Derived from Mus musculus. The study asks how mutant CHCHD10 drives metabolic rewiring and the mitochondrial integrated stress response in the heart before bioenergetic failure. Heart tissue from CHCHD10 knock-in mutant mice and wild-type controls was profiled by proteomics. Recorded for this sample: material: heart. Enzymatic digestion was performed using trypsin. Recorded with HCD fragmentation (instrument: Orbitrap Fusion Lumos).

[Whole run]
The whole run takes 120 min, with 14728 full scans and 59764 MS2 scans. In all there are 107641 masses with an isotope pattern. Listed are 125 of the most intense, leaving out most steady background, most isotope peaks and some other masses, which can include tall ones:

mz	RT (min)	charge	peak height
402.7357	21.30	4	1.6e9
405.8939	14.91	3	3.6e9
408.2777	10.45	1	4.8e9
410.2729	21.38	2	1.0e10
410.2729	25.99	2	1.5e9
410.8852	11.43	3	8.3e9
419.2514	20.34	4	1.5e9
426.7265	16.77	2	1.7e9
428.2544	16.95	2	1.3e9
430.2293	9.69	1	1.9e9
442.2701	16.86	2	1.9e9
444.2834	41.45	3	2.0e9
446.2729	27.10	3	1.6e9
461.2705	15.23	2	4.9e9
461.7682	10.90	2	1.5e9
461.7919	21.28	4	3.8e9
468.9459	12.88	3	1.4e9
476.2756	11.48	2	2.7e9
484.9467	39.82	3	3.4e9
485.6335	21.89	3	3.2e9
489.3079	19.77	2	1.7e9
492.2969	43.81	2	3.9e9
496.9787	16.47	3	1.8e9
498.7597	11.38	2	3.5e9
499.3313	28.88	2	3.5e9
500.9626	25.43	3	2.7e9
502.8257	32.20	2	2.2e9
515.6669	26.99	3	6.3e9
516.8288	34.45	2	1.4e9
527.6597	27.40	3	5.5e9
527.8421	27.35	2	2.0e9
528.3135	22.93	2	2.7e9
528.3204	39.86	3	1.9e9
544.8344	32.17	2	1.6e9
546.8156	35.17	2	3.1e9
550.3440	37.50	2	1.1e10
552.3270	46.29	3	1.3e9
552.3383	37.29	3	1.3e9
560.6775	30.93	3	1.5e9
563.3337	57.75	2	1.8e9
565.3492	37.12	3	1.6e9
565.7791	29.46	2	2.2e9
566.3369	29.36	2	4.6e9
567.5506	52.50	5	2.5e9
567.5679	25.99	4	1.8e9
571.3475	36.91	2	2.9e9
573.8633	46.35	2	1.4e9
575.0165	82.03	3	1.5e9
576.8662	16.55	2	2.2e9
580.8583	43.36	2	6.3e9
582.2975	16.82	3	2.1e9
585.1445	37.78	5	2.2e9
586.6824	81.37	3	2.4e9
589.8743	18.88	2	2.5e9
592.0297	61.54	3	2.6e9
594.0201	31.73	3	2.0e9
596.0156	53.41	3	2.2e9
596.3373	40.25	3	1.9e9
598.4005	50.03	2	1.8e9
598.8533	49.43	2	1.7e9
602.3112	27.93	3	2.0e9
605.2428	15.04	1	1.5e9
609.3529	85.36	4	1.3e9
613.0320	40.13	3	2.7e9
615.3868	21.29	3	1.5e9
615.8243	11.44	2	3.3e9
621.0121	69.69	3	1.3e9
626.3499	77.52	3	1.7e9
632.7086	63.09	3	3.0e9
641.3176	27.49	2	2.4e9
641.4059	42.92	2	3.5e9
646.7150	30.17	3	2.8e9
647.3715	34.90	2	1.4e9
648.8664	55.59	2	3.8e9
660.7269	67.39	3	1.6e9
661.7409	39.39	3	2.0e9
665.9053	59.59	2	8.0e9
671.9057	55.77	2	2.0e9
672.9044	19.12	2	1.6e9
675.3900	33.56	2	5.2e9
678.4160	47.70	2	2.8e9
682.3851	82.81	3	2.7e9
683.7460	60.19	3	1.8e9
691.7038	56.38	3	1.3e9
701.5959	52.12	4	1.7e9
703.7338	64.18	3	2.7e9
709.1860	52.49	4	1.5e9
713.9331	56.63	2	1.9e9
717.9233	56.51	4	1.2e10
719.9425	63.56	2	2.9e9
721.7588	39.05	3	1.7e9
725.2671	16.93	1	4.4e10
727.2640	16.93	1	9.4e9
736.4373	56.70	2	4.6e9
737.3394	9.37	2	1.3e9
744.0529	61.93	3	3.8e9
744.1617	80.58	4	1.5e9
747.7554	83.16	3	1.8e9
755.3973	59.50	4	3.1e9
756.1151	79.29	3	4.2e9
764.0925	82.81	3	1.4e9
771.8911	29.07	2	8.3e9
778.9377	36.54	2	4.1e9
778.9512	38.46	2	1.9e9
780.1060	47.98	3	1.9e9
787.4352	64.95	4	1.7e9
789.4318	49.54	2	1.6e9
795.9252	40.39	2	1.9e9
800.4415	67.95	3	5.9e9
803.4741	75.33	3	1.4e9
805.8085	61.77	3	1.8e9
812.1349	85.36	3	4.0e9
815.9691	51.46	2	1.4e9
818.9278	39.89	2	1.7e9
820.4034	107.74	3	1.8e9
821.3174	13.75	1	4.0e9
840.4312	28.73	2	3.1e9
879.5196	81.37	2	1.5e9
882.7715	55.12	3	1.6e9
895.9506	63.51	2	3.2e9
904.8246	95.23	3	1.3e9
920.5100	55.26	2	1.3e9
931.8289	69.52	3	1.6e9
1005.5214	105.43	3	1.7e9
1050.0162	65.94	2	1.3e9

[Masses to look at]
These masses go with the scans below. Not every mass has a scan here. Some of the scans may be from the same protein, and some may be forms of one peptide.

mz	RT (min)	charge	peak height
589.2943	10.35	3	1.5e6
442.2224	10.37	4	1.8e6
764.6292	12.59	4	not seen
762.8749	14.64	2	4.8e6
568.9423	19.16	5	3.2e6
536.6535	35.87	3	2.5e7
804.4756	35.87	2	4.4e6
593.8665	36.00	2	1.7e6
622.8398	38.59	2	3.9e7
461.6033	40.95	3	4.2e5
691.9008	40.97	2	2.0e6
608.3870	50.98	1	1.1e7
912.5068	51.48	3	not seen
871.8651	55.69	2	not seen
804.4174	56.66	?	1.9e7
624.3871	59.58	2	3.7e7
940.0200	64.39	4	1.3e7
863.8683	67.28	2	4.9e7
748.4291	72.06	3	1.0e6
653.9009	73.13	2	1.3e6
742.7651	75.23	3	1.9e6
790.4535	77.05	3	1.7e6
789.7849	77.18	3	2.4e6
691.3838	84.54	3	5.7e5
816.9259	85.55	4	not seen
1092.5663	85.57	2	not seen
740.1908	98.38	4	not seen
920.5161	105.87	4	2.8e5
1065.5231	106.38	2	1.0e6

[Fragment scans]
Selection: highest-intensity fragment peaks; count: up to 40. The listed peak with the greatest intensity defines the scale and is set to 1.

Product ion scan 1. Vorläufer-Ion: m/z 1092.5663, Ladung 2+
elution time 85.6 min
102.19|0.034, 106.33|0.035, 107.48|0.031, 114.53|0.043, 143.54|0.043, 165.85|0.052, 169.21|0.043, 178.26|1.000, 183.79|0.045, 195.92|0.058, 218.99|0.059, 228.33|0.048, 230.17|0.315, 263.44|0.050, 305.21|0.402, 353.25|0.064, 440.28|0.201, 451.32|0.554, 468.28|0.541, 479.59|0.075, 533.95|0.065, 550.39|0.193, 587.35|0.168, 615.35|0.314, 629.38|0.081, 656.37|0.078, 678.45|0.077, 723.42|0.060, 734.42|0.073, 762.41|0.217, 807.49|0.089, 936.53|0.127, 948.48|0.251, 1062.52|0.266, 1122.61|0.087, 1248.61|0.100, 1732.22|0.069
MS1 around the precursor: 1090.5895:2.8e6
Best match: (+304.21)-YFFGENWEEQVK(+304.21), confident, 99%
Source protein: Heme oxygenase 2 (Hmox2, O70252)
Fragment ions: 451.32 = y1 +K(+304.21), 550.39 = y2 +V, 678.45 = y3 +Q, 807.49 = y4 +E, 936.53 = y5 +E, 1122.61 = y6 +W, 468.28 = b1 +(+304.21)-Y, 615.35 = b2 +F, 762.41 = b3 +F, 948.48 = b5 +GE, 1062.52 = b6 +N, 1248.61 = b7 +W, 440.28 = a1, 587.35 = a2, 734.42 = a3, 305.21 = intact tag

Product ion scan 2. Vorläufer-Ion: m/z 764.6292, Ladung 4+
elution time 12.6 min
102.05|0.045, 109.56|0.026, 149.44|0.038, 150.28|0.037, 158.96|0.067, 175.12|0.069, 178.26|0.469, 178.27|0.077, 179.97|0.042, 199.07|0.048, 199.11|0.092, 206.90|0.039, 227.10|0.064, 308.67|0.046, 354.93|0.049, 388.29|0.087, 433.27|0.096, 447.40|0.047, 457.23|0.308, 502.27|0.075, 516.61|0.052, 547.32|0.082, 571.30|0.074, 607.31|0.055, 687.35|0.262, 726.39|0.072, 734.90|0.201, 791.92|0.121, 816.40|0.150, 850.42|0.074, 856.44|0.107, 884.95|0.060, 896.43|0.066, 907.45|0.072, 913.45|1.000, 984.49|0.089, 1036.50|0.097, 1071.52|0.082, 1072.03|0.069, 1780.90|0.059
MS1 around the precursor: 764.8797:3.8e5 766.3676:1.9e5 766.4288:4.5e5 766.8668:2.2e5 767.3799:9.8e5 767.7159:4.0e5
Best match: (+304.21)-QNSESGEK(+304.21)NEGSESAPEGQAQQR, confident, 99%
Source protein: Y-box-binding protein 1 (Ybx1, P62960)
Fragment ions: 175.12 = y1 +R, 502.27 = y4 +AQQ, 687.35 = y6 +GQ, 816.40 = y7 +E, 913.45 = y8 +P, 457.23 = y8++, 984.49 = y9 +A, 1071.52 = y10 +S, 433.27 = b1 +(+304.21)-Q, 547.32 = b2 +N, 850.42 = b5 +SES, 907.45 = b6 +G, 734.90 = b8++ +EK(+304.21), 791.92 = b9++ +N, 856.44 = b10++ +E, 884.95 = b11++ +G, 1072.03 = b15++, 896.43 = y8-NH3, 726.39 = b8-NH3++, 199.11 = int(PE-CO), 227.10 = int(PE), 102.05 = immonium E

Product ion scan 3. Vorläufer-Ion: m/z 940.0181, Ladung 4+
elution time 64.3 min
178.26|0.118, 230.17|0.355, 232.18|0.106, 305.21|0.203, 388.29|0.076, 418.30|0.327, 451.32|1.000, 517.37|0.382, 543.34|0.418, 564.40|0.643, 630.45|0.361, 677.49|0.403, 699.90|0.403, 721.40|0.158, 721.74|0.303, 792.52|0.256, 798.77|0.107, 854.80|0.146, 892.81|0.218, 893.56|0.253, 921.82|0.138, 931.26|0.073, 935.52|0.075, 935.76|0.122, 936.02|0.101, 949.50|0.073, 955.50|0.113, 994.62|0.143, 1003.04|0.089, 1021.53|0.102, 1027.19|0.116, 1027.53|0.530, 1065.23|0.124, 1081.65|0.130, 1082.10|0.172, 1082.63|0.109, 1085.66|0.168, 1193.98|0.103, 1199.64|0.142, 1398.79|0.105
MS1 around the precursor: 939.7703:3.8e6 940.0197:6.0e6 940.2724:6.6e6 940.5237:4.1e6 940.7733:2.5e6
Best match: no reliable match

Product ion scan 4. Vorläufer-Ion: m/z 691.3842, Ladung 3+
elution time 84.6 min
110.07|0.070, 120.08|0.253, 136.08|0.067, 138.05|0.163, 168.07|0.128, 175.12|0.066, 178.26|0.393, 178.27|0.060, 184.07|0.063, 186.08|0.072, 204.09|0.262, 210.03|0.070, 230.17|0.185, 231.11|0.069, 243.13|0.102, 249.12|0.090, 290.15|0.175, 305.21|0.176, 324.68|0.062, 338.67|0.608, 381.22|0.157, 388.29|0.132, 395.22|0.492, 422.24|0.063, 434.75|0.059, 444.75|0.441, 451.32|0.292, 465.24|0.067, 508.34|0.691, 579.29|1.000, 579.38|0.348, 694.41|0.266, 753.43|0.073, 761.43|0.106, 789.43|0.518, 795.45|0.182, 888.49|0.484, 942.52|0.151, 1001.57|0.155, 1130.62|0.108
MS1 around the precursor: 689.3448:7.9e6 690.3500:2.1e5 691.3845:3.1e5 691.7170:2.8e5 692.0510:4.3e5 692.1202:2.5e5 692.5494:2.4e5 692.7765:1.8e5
Best match: (+304.21)-C(+57.02)NPLVLEFTDAGK(+304.21), confident, 99%
Source protein: a variant or close relative of Envelope protein (A0A0A0U6W1)
Fragment ions: 451.32 = y1 +K(+304.21), 508.34 = y2 +G, 579.38 = y3 +A, 694.41 = y4 +D, 795.45 = y5 +T, 942.52 = y6 +F, 465.24 = b1 +(+304.21)-C(+57.02), 579.29 = b2 +N, 789.43 = b4 +PL, 888.49 = b5 +V, 1001.57 = b6 +L, 1130.62 = b7 +E, 761.43 = a4, 231.11 = int(FT-H2O), 243.13 = int(LE), 249.12 = int(FT), 120.08 = immonium F, 305.21 = intact tag

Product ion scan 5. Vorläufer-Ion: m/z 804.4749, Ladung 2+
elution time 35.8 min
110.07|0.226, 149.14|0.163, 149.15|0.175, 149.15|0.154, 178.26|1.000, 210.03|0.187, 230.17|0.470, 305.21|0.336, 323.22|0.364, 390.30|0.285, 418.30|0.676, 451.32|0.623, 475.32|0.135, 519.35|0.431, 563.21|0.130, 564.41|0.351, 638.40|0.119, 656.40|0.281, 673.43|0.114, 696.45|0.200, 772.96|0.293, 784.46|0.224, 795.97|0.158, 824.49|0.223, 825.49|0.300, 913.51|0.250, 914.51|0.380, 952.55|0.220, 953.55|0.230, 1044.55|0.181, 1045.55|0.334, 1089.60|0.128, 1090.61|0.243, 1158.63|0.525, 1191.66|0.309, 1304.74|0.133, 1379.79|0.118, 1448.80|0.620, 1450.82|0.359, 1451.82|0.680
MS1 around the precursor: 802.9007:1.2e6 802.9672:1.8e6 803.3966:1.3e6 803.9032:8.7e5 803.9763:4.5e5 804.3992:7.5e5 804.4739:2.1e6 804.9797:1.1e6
Best match: (+304.21)-ITHQEMIK(+304.21), confident, 99%
Source protein: Methylthioribulose-1-phosphate dehydratase (Apip, Q9WVQ5)
Fragment ions: 451.32 = y1 +K(+304.21), 564.41 = y2 +I, 824.49 = y4 +EM, 952.55 = y5 +Q, 1089.60 = y6 +H, 418.30 = b1 +(+304.21)-I, 519.35 = b2 +T, 656.40 = b3 +H, 784.46 = b4 +Q, 913.51 = b5 +E, 1044.55 = b6 +M, 638.40 = b3-H2O, 390.30 = a1, 795.97 = precursor-NH3++, 110.07 = immonium H, 305.21 = intact tag, 953.55 = y5 isotope

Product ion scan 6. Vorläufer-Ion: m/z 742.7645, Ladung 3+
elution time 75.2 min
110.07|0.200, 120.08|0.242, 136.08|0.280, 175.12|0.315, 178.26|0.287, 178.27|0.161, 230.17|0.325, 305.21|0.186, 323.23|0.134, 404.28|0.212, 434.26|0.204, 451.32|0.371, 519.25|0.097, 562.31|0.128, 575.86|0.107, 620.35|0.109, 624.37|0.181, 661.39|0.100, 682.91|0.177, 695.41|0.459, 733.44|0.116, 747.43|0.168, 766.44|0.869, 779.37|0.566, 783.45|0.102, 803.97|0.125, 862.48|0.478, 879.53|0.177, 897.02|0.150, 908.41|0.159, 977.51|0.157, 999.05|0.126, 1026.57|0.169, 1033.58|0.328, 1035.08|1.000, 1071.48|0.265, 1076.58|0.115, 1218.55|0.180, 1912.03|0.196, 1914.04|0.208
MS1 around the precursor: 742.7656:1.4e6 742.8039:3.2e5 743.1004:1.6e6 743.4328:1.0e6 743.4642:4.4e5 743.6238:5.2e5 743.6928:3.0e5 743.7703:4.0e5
Best match: (+304.21)-EQVGK(+304.21)VDEIFGQLR, confident, 99%
Source protein: H/ACA ribonucleoprotein complex subunit 1 (Gar1, Q9CY66)
Fragment ions: 175.12 = y1 +R, 620.35 = y5, 733.44 = y6 +I, 862.48 = y7 +E, 977.51 = y8 +D, 1076.58 = y9 +V, 783.45 = y11++ +GK(+304.21), 897.02 = y13++ +QV, 434.26 = b1 +(+304.21)-E, 562.31 = b2 +Q, 661.39 = b3 +V, 575.86 = b5++ +GK(+304.21), 682.91 = b7++ +VD, 747.43 = b8++ +E, 803.97 = b9++ +I, 120.08 = immonium F, 305.21 = intact tag

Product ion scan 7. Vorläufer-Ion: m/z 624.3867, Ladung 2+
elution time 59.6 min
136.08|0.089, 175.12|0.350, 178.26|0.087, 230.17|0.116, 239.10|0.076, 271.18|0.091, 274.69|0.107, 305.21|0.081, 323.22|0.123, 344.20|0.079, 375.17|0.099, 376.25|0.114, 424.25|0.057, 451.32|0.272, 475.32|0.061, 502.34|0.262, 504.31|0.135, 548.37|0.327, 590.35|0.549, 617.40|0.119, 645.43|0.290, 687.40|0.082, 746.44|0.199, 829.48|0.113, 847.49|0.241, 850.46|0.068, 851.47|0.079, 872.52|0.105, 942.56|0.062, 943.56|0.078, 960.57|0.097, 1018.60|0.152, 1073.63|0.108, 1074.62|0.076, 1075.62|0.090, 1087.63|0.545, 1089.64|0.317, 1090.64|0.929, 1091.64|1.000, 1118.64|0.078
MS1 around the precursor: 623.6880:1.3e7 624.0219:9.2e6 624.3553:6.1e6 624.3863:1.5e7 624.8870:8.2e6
Best match: (+304.21)-AQLETILR, confident, 99%
Source protein: Epidermal growth factor receptor substrate 15-like 1 (Eps15l1, Q60902)
Fragment ions: 175.12 = y1 +R, 502.34 = y4 +TIL, 872.52 = y7 +QLE, 376.25 = b1 +(+304.21)-A, 504.31 = b2 +Q, 617.40 = b3 +L, 746.44 = b4 +E, 847.49 = b5 +T, 960.57 = b6 +I, 271.18 = y2-NH3, 829.48 = b5-H2O, 942.56 = b6-H2O, 305.21 = intact tag
Probably co-isolated: (+304.21)-GLDPYNM(+15.99)LPPK(+304.21) (3+), giving 451.32 = y1, 475.32 = b2, 548.37 = y2, 590.35 = b3, 645.43 = y3, 687.40 = b4, 850.46 = b5

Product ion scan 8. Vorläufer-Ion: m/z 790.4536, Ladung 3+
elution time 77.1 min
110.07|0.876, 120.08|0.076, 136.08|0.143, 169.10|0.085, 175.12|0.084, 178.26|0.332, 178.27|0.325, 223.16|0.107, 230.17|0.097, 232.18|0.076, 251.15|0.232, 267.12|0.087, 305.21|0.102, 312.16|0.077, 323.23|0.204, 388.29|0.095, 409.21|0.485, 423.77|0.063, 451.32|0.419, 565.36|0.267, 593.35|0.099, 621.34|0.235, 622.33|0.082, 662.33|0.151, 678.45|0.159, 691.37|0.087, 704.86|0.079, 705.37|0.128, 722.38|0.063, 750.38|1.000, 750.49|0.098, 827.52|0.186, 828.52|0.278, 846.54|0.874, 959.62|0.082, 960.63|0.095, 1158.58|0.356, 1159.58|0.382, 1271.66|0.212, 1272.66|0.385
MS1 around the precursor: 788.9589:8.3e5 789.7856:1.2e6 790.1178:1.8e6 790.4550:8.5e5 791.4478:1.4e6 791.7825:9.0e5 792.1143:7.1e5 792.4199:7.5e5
Best match: (+304.21)-C(+57.02)GVEPPVDIHLPALNK(+304.21) picked at isotope +2, confident, 99%
Source protein: Alpha-1B-glycoprotein (A1bg, Q19LI2)
Fragment ions: 451.32 = y1 +K(+304.21), 565.36 = y2 +N, 678.45 = y3 +L, 846.54 = y5 +PA, 423.77 = y5++, 959.62 = y6 +L, 621.34 = b3 +(+304.21)-C(+57.02)GV, 750.38 = b4 +E, 1158.58 = b8, 1271.66 = b9 +I, 704.86 = b10++ +H, 593.35 = a3, 722.38 = a4, 169.10 = int(PA), 223.16 = int(IH-CO), 251.15 = int(IH), 312.16 = int(PVD), 409.21 = int(PPVD), 110.07 = immonium H, 305.21 = intact tag, 705.37 = b10++ isotope, 960.63 = y6 isotope, 1159.58 = b8 isotope, 1272.66 = b9 isotope

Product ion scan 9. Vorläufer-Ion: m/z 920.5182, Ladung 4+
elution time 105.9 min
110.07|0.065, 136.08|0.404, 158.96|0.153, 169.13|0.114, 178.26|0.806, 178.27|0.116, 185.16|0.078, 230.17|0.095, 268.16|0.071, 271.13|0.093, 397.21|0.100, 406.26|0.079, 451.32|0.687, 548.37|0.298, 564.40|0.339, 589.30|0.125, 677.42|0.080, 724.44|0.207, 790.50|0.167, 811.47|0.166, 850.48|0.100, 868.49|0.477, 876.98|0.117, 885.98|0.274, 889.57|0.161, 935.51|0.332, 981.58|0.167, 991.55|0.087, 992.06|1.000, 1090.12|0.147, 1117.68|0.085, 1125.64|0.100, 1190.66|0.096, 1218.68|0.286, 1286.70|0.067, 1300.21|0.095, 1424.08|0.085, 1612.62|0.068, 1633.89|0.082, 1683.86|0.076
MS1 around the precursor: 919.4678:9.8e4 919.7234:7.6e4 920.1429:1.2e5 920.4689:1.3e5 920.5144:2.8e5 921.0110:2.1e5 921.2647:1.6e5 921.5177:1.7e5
Best match: (+304.21)-TLTGIVIDSGDGVTHVIPVAEGYVIGSC(+57.02)IK(+304.21), confident, 99%
Source protein: Actin-related protein 3B (Actr3b, Q641P0)
Fragment ions: 451.32 = y1 +K(+304.21), 564.40 = y2 +I, 724.44 = y3 +C(+57.02), 811.47 = y4 +S, 868.49 = y5 +G, 981.58 = y6 +I, 406.26 = b1 +(+304.21)-T, 677.42 = b4 +LTG, 790.50 = b5 +I, 889.57 = b6 +V, 1117.68 = b8 +ID, 1633.89 = b14, 885.98 = b15++ +H, 935.51 = b16++ +V, 992.06 = b17++ +I, 1090.12 = b19++ +PV, 1125.64 = b20++ +A, 1218.68 = b22++ +EG, 1300.21 = b23++ +Y, 850.48 = y5-H2O, 876.98 = b15-H2O++, 268.16 = int(PVA), 397.21 = int(PVAE), 110.07 = immonium H, 136.08 = immonium Y

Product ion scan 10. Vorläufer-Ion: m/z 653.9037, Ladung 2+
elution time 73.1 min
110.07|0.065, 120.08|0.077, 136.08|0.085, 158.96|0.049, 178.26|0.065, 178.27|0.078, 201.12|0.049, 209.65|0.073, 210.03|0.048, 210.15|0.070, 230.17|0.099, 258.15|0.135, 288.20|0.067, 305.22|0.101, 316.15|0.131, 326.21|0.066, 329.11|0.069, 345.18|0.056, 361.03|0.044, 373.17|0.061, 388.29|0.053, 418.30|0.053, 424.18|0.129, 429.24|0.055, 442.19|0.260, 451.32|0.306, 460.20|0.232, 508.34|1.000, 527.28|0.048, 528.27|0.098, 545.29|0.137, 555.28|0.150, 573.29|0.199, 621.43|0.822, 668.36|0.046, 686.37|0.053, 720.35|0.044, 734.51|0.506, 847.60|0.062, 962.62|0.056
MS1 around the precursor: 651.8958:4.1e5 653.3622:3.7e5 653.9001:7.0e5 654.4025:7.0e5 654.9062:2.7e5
Best match: SGLSDIILGK(+304.21), fairly confident, 90%
Source protein: Epidermal growth factor receptor substrate 15-like 1 (Eps15l1, Q60902)
Fragment ions: 451.32 = y1 +K(+304.21), 508.34 = y2 +G, 621.43 = y3 +L, 734.51 = y4 +I, 847.60 = y5 +I, 962.62 = y6 +D, 258.15 = b3 +SGL, 345.18 = b4 +S, 460.20 = b5 +D, 573.29 = b6 +I, 686.37 = b7 +I, 442.19 = b5-H2O, 555.28 = b6-H2O, 668.36 = b7-H2O, 545.29 = a6, 201.12 = int(LS), 316.15 = int(LSD), 373.17 = int(GLSD), 429.24 = int(LSDI), 305.22 = intact tag

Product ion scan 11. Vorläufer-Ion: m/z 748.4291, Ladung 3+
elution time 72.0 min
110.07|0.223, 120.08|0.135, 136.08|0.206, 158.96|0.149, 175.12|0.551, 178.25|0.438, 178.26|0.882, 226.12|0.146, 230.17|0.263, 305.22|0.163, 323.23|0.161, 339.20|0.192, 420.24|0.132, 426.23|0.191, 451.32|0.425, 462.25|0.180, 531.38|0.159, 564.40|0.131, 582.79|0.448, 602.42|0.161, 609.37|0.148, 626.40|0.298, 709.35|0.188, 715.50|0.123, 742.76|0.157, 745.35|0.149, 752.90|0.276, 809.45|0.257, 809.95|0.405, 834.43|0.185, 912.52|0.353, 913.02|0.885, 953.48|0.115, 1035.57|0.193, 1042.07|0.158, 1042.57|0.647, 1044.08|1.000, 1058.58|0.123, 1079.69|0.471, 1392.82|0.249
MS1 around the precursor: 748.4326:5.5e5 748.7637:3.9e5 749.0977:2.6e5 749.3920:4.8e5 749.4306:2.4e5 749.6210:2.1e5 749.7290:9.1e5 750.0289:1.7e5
Best match: (+304.21)-DSTSRPTDNILIPQLIR, fairly confident, 90%
Source protein: Translocation protein SEC63 homolog (Sec63, Q8VHE0)
Fragment ions: 175.12 = y1 +R, 626.40 = y5, 1079.69 = y9, 1392.82 = y12 +PTD, 912.52 = y16++, 420.24 = b1 +(+304.21)-D, 426.23 = b5++, 582.79 = b8++ +PTD, 752.90 = b11++ +NIL, 809.45 = b12++ +I, 609.37 = y5-NH3, 834.43 = b5-NH3, 742.76 = precursor-NH3+++, 339.20 = int(IPQ), 305.22 = intact tag, 809.95 = b12++ isotope

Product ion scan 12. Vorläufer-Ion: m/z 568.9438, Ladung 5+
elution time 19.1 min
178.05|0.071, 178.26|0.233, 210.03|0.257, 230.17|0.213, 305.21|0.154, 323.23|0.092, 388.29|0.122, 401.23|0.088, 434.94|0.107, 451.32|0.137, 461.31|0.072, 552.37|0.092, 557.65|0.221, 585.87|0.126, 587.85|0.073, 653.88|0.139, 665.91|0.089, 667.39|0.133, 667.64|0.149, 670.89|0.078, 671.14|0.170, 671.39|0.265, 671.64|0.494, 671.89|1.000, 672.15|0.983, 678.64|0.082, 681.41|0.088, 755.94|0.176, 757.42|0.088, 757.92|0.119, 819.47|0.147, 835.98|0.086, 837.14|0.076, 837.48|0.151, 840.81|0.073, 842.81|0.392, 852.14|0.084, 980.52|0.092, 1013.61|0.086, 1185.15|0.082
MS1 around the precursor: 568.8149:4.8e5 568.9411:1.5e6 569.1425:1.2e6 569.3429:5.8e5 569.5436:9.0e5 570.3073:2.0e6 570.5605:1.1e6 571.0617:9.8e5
Best match: (+304.21)-RPENPK(+304.21)PQDGK(+304.21)ETK(+304.21), confident, 99%
Source protein: Y-box-binding protein 1 (Ybx1, P62960)
Fragment ions: 451.32 = y1 +K(+304.21), 552.37 = y2 +T, 681.41 = y3 +E, 585.87 = y5++ +GK(+304.21), 755.94 = y8++ +PQD, 461.31 = b1 +(+304.21)-R, 401.23 = b4++ +PEN, 665.91 = b6++ +PK(+304.21), 835.98 = b9++ +PQD, 557.65 = b9+++, 305.21 = intact tag

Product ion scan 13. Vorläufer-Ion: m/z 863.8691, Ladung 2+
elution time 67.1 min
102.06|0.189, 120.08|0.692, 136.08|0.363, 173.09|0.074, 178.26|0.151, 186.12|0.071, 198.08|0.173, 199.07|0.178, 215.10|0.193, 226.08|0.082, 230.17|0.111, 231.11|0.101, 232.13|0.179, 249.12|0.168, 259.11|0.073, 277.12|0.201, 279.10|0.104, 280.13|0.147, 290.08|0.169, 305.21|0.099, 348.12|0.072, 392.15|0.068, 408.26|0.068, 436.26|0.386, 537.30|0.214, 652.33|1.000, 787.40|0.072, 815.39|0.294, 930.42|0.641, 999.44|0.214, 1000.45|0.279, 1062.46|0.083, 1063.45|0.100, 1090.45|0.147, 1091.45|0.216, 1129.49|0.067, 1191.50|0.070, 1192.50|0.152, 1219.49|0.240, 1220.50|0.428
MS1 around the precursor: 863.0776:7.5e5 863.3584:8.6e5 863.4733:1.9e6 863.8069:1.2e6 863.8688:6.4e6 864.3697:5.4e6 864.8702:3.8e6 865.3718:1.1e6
Best match: (+304.21)-MTDYDC(+57.02)EFENV, confident, 99%
Source protein: Dermatopontin (Dpt, Q9QZZ6)
Fragment ions: 232.13 = y2 +NV, 436.26 = b1 +(+304.21)-M, 537.30 = b2 +T, 652.33 = b3 +D, 815.39 = b4 +Y, 930.42 = b5 +D, 1090.45 = b6 +C(+57.02), 1219.49 = b7 +E, 215.10 = y2-NH3, 408.26 = a1, 787.40 = a4, 1062.46 = a6, 1191.50 = a7, 249.12 = int(EF-CO), 259.11 = int(EF-H2O), 277.12 = int(EF), 279.10 = int(DY), 290.08 = int(C(+57.02)E), 102.06 = immonium E, 120.08 = immonium F, 136.08 = immonium Y, 305.21 = intact tag, 1063.45 = a6 isotope

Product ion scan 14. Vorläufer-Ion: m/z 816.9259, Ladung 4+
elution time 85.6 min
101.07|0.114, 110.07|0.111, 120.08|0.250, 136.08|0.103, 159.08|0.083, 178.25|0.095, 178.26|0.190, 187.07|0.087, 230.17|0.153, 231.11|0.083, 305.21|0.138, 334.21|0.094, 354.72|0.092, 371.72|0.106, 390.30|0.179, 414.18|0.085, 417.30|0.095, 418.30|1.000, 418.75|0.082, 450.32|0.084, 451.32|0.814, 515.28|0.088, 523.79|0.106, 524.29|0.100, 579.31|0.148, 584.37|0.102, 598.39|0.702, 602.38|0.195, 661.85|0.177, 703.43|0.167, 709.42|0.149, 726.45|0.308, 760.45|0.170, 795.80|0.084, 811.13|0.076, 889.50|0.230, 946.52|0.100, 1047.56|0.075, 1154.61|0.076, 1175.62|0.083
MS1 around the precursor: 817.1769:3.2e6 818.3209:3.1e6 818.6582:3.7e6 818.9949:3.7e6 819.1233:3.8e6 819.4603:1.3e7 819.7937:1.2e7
Best match: (+304.21)-LPSTGEGTQFYLFEHVDNAQQFK(+304.21), confident, 99%
Source protein: Heme oxygenase 2 (Hmox2, O70252)
Fragment ions: 451.32 = y1 +K(+304.21), 598.39 = y2 +F, 726.45 = y3 +Q, 1154.61 = y7, 418.30 = b1 +(+304.21)-L, 602.38 = b3 +PS, 703.43 = b4 +T, 760.45 = b5 +G, 889.50 = b6 +E, 946.52 = b7 +G, 1047.56 = b8 +T, 1175.62 = b9 +Q, 709.42 = y3-NH3, 584.37 = b3-H2O, 390.30 = a1, 159.08 = int(TG), 187.07 = int(GE), 414.18 = int(FEH), 101.07 = immonium Q, 110.07 = immonium H, 120.08 = immonium F, 136.08 = immonium Y, 305.21 = intact tag

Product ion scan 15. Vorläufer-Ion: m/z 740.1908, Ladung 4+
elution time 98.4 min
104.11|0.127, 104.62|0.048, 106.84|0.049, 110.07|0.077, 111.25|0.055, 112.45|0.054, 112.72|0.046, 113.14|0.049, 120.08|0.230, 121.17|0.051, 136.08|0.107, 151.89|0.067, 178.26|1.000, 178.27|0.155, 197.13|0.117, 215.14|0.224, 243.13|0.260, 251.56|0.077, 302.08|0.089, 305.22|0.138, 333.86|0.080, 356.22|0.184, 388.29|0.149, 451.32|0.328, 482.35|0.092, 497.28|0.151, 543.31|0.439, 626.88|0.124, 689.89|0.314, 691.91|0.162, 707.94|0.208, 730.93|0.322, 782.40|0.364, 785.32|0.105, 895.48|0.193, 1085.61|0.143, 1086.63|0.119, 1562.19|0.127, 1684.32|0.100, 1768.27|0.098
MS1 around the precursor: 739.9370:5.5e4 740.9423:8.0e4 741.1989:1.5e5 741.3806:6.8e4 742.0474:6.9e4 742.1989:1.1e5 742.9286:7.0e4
Best match: unidentified

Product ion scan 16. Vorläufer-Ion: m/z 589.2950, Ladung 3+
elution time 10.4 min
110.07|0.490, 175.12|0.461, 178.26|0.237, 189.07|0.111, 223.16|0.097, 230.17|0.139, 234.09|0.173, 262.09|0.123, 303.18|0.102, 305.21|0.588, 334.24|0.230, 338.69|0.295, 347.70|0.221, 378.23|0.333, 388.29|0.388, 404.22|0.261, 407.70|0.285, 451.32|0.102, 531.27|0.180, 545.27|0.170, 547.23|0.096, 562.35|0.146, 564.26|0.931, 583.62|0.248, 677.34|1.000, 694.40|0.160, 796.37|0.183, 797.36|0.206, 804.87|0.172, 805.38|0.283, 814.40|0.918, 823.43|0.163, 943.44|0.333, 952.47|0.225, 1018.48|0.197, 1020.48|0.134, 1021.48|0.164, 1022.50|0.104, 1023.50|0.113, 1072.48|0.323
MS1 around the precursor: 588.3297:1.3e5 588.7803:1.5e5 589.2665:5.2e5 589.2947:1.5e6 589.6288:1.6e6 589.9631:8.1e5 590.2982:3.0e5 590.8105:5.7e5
Best match: C(+57.02)TK(+304.21)EEHLC(+57.02)TQR, confident, 99%
Source protein: Isoform 2 of Tropomyosin alpha-3 chain (Tpm3, P21107-2) (or a close relative)
Fragment ions: 175.12 = y1 +R, 303.18 = y2 +Q, 404.22 = y3 +T, 564.26 = y4 +C(+57.02), 677.34 = y5 +L, 814.40 = y6 +H, 407.70 = y6++, 943.44 = y7 +E, 1072.48 = y8 +E, 262.09 = b2 +C(+57.02)T, 347.70 = b3++ +K(+304.21), 823.43 = b4 +E, 952.47 = b5 +E, 545.27 = b6++ +H, 547.23 = y4-NH3, 338.69 = b3-H2O++, 234.09 = a2, 562.35 = int(K(+304.21)E), 110.07 = immonium H, 305.21 = intact tag

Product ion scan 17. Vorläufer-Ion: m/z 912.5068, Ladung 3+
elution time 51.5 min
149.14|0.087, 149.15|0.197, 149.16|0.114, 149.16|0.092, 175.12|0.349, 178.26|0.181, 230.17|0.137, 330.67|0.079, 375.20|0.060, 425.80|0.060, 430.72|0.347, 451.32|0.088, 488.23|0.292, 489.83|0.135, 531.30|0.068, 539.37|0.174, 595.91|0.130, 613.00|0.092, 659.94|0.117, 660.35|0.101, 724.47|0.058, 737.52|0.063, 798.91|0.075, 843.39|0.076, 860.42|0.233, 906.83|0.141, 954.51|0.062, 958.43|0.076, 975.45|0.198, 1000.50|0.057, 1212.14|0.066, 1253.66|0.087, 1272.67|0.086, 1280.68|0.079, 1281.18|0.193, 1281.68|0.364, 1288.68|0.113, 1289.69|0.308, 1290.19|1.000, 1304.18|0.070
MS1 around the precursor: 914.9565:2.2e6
Best match: (+304.21)-K(+304.21)IQVLQQQADDAEERAER, confident, 99%
Source protein: Isoform 2 of Tropomyosin alpha-3 chain (Tpm3, P21107-2) (or a close relative)
Fragment ions: 175.12 = y1 +R, 375.20 = y3 +AE, 531.30 = y4 +R, 660.35 = y5 +E, 330.67 = y5++, 860.42 = y7 +AE, 430.72 = y7++, 975.45 = y8 +D, 488.23 = y8++, 737.52 = b1 +(+304.21)-K(+304.21), 425.80 = b2++ +I, 489.83 = b3++ +Q, 539.37 = b4++ +V, 595.91 = b5++ +L, 659.94 = b6++ +Q, 843.39 = y7-NH3, 958.43 = y8-NH3, 906.83 = precursor-NH3+++

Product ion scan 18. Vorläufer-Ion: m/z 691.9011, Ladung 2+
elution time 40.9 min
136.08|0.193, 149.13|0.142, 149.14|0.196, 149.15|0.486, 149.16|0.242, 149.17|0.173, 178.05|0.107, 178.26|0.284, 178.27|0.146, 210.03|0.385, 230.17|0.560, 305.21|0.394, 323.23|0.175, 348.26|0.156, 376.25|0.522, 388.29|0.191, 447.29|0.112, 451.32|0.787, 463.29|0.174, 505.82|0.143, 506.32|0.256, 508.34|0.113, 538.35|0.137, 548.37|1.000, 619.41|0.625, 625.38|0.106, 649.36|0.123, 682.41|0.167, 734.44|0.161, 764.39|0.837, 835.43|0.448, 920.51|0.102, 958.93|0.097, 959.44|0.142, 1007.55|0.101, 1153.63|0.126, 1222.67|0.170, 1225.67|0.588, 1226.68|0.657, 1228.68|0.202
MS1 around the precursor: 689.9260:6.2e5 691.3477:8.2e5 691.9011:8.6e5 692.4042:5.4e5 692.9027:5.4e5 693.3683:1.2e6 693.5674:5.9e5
Best match: (+304.21)-ASWDAPK(+304.21), confident, 99%
Source protein: Envelope protein (A0A0A0U6W1)
Fragment ions: 451.32 = y1 +K(+304.21), 548.37 = y2 +P, 619.41 = y3 +A, 734.44 = y4 +D, 920.51 = y5 +W, 1007.55 = y6 +S, 376.25 = b1 +(+304.21)-A, 463.29 = b2 +S, 649.36 = b3 +W, 764.39 = b4 +D, 835.43 = b5 +A, 348.26 = a1, 305.21 = intact tag

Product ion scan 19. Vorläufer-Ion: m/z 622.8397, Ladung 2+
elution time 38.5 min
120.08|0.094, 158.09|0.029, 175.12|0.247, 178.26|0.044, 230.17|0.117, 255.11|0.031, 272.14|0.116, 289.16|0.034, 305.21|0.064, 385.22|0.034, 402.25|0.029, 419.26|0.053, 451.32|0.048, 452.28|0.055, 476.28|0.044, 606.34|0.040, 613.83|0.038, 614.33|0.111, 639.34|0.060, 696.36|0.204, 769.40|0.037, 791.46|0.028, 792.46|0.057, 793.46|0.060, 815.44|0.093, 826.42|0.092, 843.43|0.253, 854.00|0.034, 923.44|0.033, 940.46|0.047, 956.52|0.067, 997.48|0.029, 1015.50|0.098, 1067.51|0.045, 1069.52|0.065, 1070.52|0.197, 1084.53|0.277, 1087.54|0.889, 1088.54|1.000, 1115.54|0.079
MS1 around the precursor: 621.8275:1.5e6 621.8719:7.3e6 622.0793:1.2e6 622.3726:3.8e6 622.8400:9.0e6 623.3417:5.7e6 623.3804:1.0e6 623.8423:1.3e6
Best match: (+304.21)-NGYGFINR, confident, 99%
Source protein: Y-box-binding protein 1 (Ybx1, P62960) (or a close relative)
Fragment ions: 175.12 = y1 +R, 289.16 = y2 +N, 402.25 = y3 +I, 606.34 = y5 +GF, 769.40 = y6 +Y, 826.42 = y7 +G, 419.26 = b1 +(+304.21)-N, 476.28 = b2 +G, 639.34 = b3 +Y, 696.36 = b4 +G, 843.43 = b5 +F, 956.52 = b6 +I, 158.09 = y1-NH3, 272.14 = y2-NH3, 385.22 = y3-NH3, 815.44 = a5, 613.83 = precursor-H2O++, 614.33 = precursor-NH3++, 120.08 = immonium F, 305.21 = intact tag

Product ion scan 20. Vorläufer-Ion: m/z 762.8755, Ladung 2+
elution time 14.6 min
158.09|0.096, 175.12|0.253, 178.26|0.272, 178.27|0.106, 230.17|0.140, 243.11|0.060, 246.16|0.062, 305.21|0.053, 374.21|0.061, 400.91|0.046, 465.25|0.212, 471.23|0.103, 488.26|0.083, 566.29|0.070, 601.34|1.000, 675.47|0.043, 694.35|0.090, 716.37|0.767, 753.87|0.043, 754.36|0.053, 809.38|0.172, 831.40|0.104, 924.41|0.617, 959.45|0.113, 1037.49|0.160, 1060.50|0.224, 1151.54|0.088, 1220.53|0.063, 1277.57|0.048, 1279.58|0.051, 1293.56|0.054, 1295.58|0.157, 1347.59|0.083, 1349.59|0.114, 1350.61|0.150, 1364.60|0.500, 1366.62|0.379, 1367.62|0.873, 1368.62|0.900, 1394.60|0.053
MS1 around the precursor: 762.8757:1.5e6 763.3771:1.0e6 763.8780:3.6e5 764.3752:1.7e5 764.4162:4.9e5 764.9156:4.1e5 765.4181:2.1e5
Best match: (+304.21)-C(+57.02)TQDDINQAR, confident, 99%
Source protein: Epidermal growth factor receptor substrate 15-like 1 (Eps15l1, Q60902)
Fragment ions: 175.12 = y1 +R, 246.16 = y2 +A, 374.21 = y3 +Q, 488.26 = y4 +N, 601.34 = y5 +I, 716.37 = y6 +D, 831.40 = y7 +D, 959.45 = y8 +Q, 1060.50 = y9 +T, 465.25 = b1 +(+304.21)-C(+57.02), 566.29 = b2 +T, 694.35 = b3 +Q, 809.38 = b4 +D, 924.41 = b5 +D, 1037.49 = b6 +I, 1151.54 = b7 +N, 1279.58 = b8 +Q, 158.09 = y1-NH3, 471.23 = y4-NH3, 753.87 = precursor-H2O++, 754.36 = precursor-NH3++, 243.11 = int(NQ), 305.21 = intact tag

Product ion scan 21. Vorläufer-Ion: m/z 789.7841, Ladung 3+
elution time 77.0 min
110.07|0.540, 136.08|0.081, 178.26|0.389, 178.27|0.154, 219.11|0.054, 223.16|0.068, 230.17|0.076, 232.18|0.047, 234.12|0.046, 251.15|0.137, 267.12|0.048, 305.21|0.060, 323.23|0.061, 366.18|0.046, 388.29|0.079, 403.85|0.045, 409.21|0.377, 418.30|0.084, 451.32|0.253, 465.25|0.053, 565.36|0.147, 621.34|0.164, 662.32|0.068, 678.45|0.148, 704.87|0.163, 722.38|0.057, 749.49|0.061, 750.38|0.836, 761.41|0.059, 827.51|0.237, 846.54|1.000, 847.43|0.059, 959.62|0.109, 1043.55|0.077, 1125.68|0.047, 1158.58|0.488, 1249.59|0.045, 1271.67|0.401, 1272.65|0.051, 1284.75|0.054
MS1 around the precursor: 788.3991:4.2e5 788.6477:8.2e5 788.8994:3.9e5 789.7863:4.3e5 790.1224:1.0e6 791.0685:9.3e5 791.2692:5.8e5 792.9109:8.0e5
Best match: (+304.21)-C(+57.02)GVEPPVDIHLPALNK(+304.21), confident, 99%
Source protein: Alpha-1B-glycoprotein (A1bg, Q19LI2)
Fragment ions: 451.32 = y1 +K(+304.21), 565.36 = y2 +N, 678.45 = y3 +L, 749.49 = y4 +A, 846.54 = y5 +P, 959.62 = y6 +L, 465.25 = b1 +(+304.21)-C(+57.02), 621.34 = b3 +GV, 750.38 = b4 +E, 847.43 = b5 +P, 1043.55 = b7 +PV, 1158.58 = b8 +D, 1271.67 = b9 +I, 704.87 = b10++ +H, 761.41 = b11++ +L, 722.38 = a4, 223.16 = int(IH-CO), 251.15 = int(IH), 366.18 = int(DIH), 409.21 = int(PPVD), 110.07 = immonium H, 305.21 = intact tag

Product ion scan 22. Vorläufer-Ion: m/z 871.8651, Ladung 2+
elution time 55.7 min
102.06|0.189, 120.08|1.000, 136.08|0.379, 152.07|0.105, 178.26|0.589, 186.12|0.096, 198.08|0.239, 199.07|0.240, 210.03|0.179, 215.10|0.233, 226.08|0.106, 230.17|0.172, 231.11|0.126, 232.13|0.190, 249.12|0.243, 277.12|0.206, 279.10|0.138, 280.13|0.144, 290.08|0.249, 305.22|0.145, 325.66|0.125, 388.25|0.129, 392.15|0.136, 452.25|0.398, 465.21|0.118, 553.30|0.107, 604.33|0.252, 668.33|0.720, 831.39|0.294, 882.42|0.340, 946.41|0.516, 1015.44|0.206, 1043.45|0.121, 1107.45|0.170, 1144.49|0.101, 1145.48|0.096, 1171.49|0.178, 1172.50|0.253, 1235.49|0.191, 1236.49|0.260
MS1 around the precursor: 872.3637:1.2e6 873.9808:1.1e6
Against scan 13, the neutral mass is about 15.99 Da heavier. Shared peaks include scan 13's y2. Shifted by that mass: scan 13's b1 to 452.25, b2 to 553.30, b3 to 668.33, b4 to 831.39, b5 to 946.41.
Best match: (+304.21)-M(+15.99)TDYDC(+57.02)EFENV, confident, 99%
Source protein: Dermatopontin (Dpt, Q9QZZ6)
Fragment ions: 232.13 = y2 +NV, 452.25 = b1 +(+304.21)-M(+15.99), 553.30 = b2 +T, 668.33 = b3 +D, 831.39 = b4 +Y, 946.41 = b5 +D, 1235.49 = b7 +C(+57.02)E, 215.10 = y2-NH3, 604.33 = b3-CH4SO, 882.42 = b5-CH4SO, 1171.49 = b7-CH4SO, 249.12 = int(EF-CO), 277.12 = int(EF), 279.10 = int(DY), 290.08 = int(C(+57.02)E), 102.06 = immonium E, 120.08 = immonium F, 136.08 = immonium Y, 305.22 = intact tag, 1172.50 = b7-CH4SO isotope, 1236.49 = b7 isotope

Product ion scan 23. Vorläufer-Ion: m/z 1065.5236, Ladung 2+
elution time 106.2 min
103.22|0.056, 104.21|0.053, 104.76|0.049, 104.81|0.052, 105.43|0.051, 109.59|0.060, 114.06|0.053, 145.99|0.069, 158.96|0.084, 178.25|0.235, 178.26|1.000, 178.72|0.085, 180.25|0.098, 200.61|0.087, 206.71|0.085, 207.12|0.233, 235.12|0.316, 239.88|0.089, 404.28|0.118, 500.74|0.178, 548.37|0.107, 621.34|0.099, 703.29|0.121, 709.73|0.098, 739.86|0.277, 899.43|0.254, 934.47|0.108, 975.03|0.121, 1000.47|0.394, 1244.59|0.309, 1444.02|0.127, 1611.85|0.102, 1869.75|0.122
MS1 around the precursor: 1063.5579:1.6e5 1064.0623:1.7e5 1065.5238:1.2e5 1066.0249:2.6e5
Best match: no peptide assigned

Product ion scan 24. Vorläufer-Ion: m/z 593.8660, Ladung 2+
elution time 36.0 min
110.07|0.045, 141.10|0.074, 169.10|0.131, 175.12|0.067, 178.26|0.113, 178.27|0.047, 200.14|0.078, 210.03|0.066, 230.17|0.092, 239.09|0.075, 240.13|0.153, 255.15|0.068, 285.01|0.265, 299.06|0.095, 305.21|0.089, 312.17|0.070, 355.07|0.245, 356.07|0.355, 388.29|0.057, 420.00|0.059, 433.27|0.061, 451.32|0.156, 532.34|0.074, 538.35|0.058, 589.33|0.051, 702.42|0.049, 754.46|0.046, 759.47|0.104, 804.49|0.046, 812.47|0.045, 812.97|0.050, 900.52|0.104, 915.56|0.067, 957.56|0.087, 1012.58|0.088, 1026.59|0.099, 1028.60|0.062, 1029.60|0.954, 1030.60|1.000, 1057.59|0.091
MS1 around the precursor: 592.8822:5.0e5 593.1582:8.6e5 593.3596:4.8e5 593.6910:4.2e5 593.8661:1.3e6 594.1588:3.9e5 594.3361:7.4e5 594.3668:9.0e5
Best match: (+304.21)-QVLNVGPR, fairly confident, 90%
Source protein: Envelope protein (A0A0A0U6W1)
Fragment ions: 175.12 = y1 +R, 754.46 = y7, 433.27 = b1 +(+304.21)-Q, 532.34 = b2 +V, 759.47 = b4 +LN, 915.56 = b6 +VG, 255.15 = y2-NH3, 312.17 = y3-NH3, 305.21 = intact tag

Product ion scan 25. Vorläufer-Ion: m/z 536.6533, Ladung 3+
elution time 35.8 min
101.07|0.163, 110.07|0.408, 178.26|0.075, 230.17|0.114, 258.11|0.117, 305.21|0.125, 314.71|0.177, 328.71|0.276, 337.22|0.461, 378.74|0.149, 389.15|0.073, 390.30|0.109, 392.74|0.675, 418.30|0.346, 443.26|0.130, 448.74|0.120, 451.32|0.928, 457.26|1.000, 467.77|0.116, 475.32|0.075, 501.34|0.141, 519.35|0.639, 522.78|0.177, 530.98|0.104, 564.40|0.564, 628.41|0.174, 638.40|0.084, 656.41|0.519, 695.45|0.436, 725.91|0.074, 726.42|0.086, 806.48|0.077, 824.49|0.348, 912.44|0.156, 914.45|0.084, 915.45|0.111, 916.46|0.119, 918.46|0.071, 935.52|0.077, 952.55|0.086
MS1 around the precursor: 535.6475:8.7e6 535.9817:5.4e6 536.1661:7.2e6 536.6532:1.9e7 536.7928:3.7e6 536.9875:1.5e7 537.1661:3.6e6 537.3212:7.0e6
The same neutral mass as scan 5, in a different charge state and at about the same time. The peaks in common include scan 5's b1, b2, b3, y1, y2, y4 and y5.
Best match: (+304.21)-ITHQEMIK(+304.21), confident, 99%
Source protein: Methylthioribulose-1-phosphate dehydratase (Apip, Q9WVQ5)
Fragment ions: 451.32 = y1 +K(+304.21), 564.40 = y2 +I, 695.45 = y3 +M, 824.49 = y4 +E, 952.55 = y5 +Q, 418.30 = b1 +(+304.21)-I, 519.35 = b2 +T, 656.41 = b3 +H, 328.71 = b3++, 392.74 = b4++ +Q, 457.26 = b5++ +E, 522.78 = b6++ +M, 806.48 = y4-H2O, 935.52 = y5-NH3, 467.77 = y5-H2O++, 501.34 = b2-H2O, 638.40 = b3-H2O, 448.74 = b5-NH3++, 390.30 = a1, 628.41 = a3, 530.98 = precursor-NH3+++, 258.11 = int(QE), 389.15 = int(QEM), 101.07 = immonium Q, 110.07 = immonium H, 305.21 = intact tag

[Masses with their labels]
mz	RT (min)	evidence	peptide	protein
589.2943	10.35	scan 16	C(+57.02)TK(+304.21)EEHLC(+57.02)TQR	Tpm3 (or a close relative)
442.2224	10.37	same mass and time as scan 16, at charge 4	C(+57.02)TK(+304.21)EEHLC(+57.02)TQR	Tpm3 (or a close relative)
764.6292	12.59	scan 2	(+304.21)-QNSESGEK(+304.21)NEGSESAPEGQAQQR	Ybx1
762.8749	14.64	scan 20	(+304.21)-C(+57.02)TQDDINQAR	Eps15l1
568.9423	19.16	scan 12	(+304.21)-RPENPK(+304.21)PQDGK(+304.21)ETK(+304.21)	Ybx1
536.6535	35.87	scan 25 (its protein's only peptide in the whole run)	(+304.21)-ITHQEMIK(+304.21)	Apip (rests on one peptide)
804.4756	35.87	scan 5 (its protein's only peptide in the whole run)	(+304.21)-ITHQEMIK(+304.21)	Apip (rests on one peptide)
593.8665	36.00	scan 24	(+304.21)-QVLNVGPR	Envelope protein (A0A0A0U6W1)
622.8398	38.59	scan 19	(+304.21)-NGYGFINR	Ybx1 (or a close relative)
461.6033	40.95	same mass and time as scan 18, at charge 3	(+304.21)-ASWDAPK(+304.21)	Envelope protein (A0A0A0U6W1)
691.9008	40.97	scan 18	(+304.21)-ASWDAPK(+304.21)	Envelope protein (A0A0A0U6W1)
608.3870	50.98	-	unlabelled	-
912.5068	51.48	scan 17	(+304.21)-K(+304.21)IQVLQQQADDAEERAER	Tpm3 (or a close relative)
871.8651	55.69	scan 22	(+304.21)-M(+15.99)TDYDC(+57.02)EFENV	Dpt
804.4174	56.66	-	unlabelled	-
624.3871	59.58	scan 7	(+304.21)-AQLETILR	Eps15l1
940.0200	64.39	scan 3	unlabelled	-
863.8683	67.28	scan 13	(+304.21)-MTDYDC(+57.02)EFENV	Dpt
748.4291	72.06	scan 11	(+304.21)-DSTSRPTDNILIPQLIR	Sec63
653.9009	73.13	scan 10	SGLSDIILGK(+304.21)	Eps15l1
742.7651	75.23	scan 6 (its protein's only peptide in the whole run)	(+304.21)-EQVGK(+304.21)VDEIFGQLR	Gar1 (rests on one peptide)
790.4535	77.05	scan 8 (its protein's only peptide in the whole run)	(+304.21)-C(+57.02)GVEPPVDIHLPALNK(+304.21) picked at isotope +2	A1bg (rests on one peptide)
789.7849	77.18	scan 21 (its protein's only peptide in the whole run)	(+304.21)-C(+57.02)GVEPPVDIHLPALNK(+304.21)	A1bg (rests on one peptide)
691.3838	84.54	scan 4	(+304.21)-C(+57.02)NPLVLEFTDAGK(+304.21)	a variant or close relative of Envelope protein (A0A0A0U6W1)
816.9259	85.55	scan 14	(+304.21)-LPSTGEGTQFYLFEHVDNAQQFK(+304.21)	Hmox2
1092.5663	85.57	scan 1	(+304.21)-YFFGENWEEQVK(+304.21)	Hmox2
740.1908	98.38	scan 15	unlabelled	-
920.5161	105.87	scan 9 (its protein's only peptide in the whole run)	(+304.21)-TLTGIVIDSGDGVTHVIPVAEGYVIGSC(+57.02)IK(+304.21)	Actr3b (rests on one peptide)
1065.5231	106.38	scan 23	unlabelled	-

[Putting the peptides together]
- Scans 1 and 14: 2 peptides of Heme oxygenase 2 (Hmox2, O70252). These scans cover residues 114-125 and 176-198 of its 315 residues.
- Scans 2, 12 and 19: 3 peptides of Y-box-binding protein 1 (Ybx1, P62960). These scans cover residues 68-75, 161-183 and 289-302 of its 322 residues. 1 of the peptides could also come from a close relative.
- Scans 4, 18 and 24: 3 peptides of Envelope protein (A0A0A0U6W1) or of its close relatives.
- Scans 7, 10 and 20: 3 peptides of Epidermal growth factor receptor substrate 15-like 1 (Eps15l1, Q60902). These scans cover residues 46-55, 522-529 and 533-542 of its 907 residues.
- Scans 16 and 17: 2 peptides of Isoform 2 of Tropomyosin alpha-3 chain (Tpm3, P21107-2). These scans cover residues 13-30 and 226-236 of its 248 residues. Each could also come from a close relative.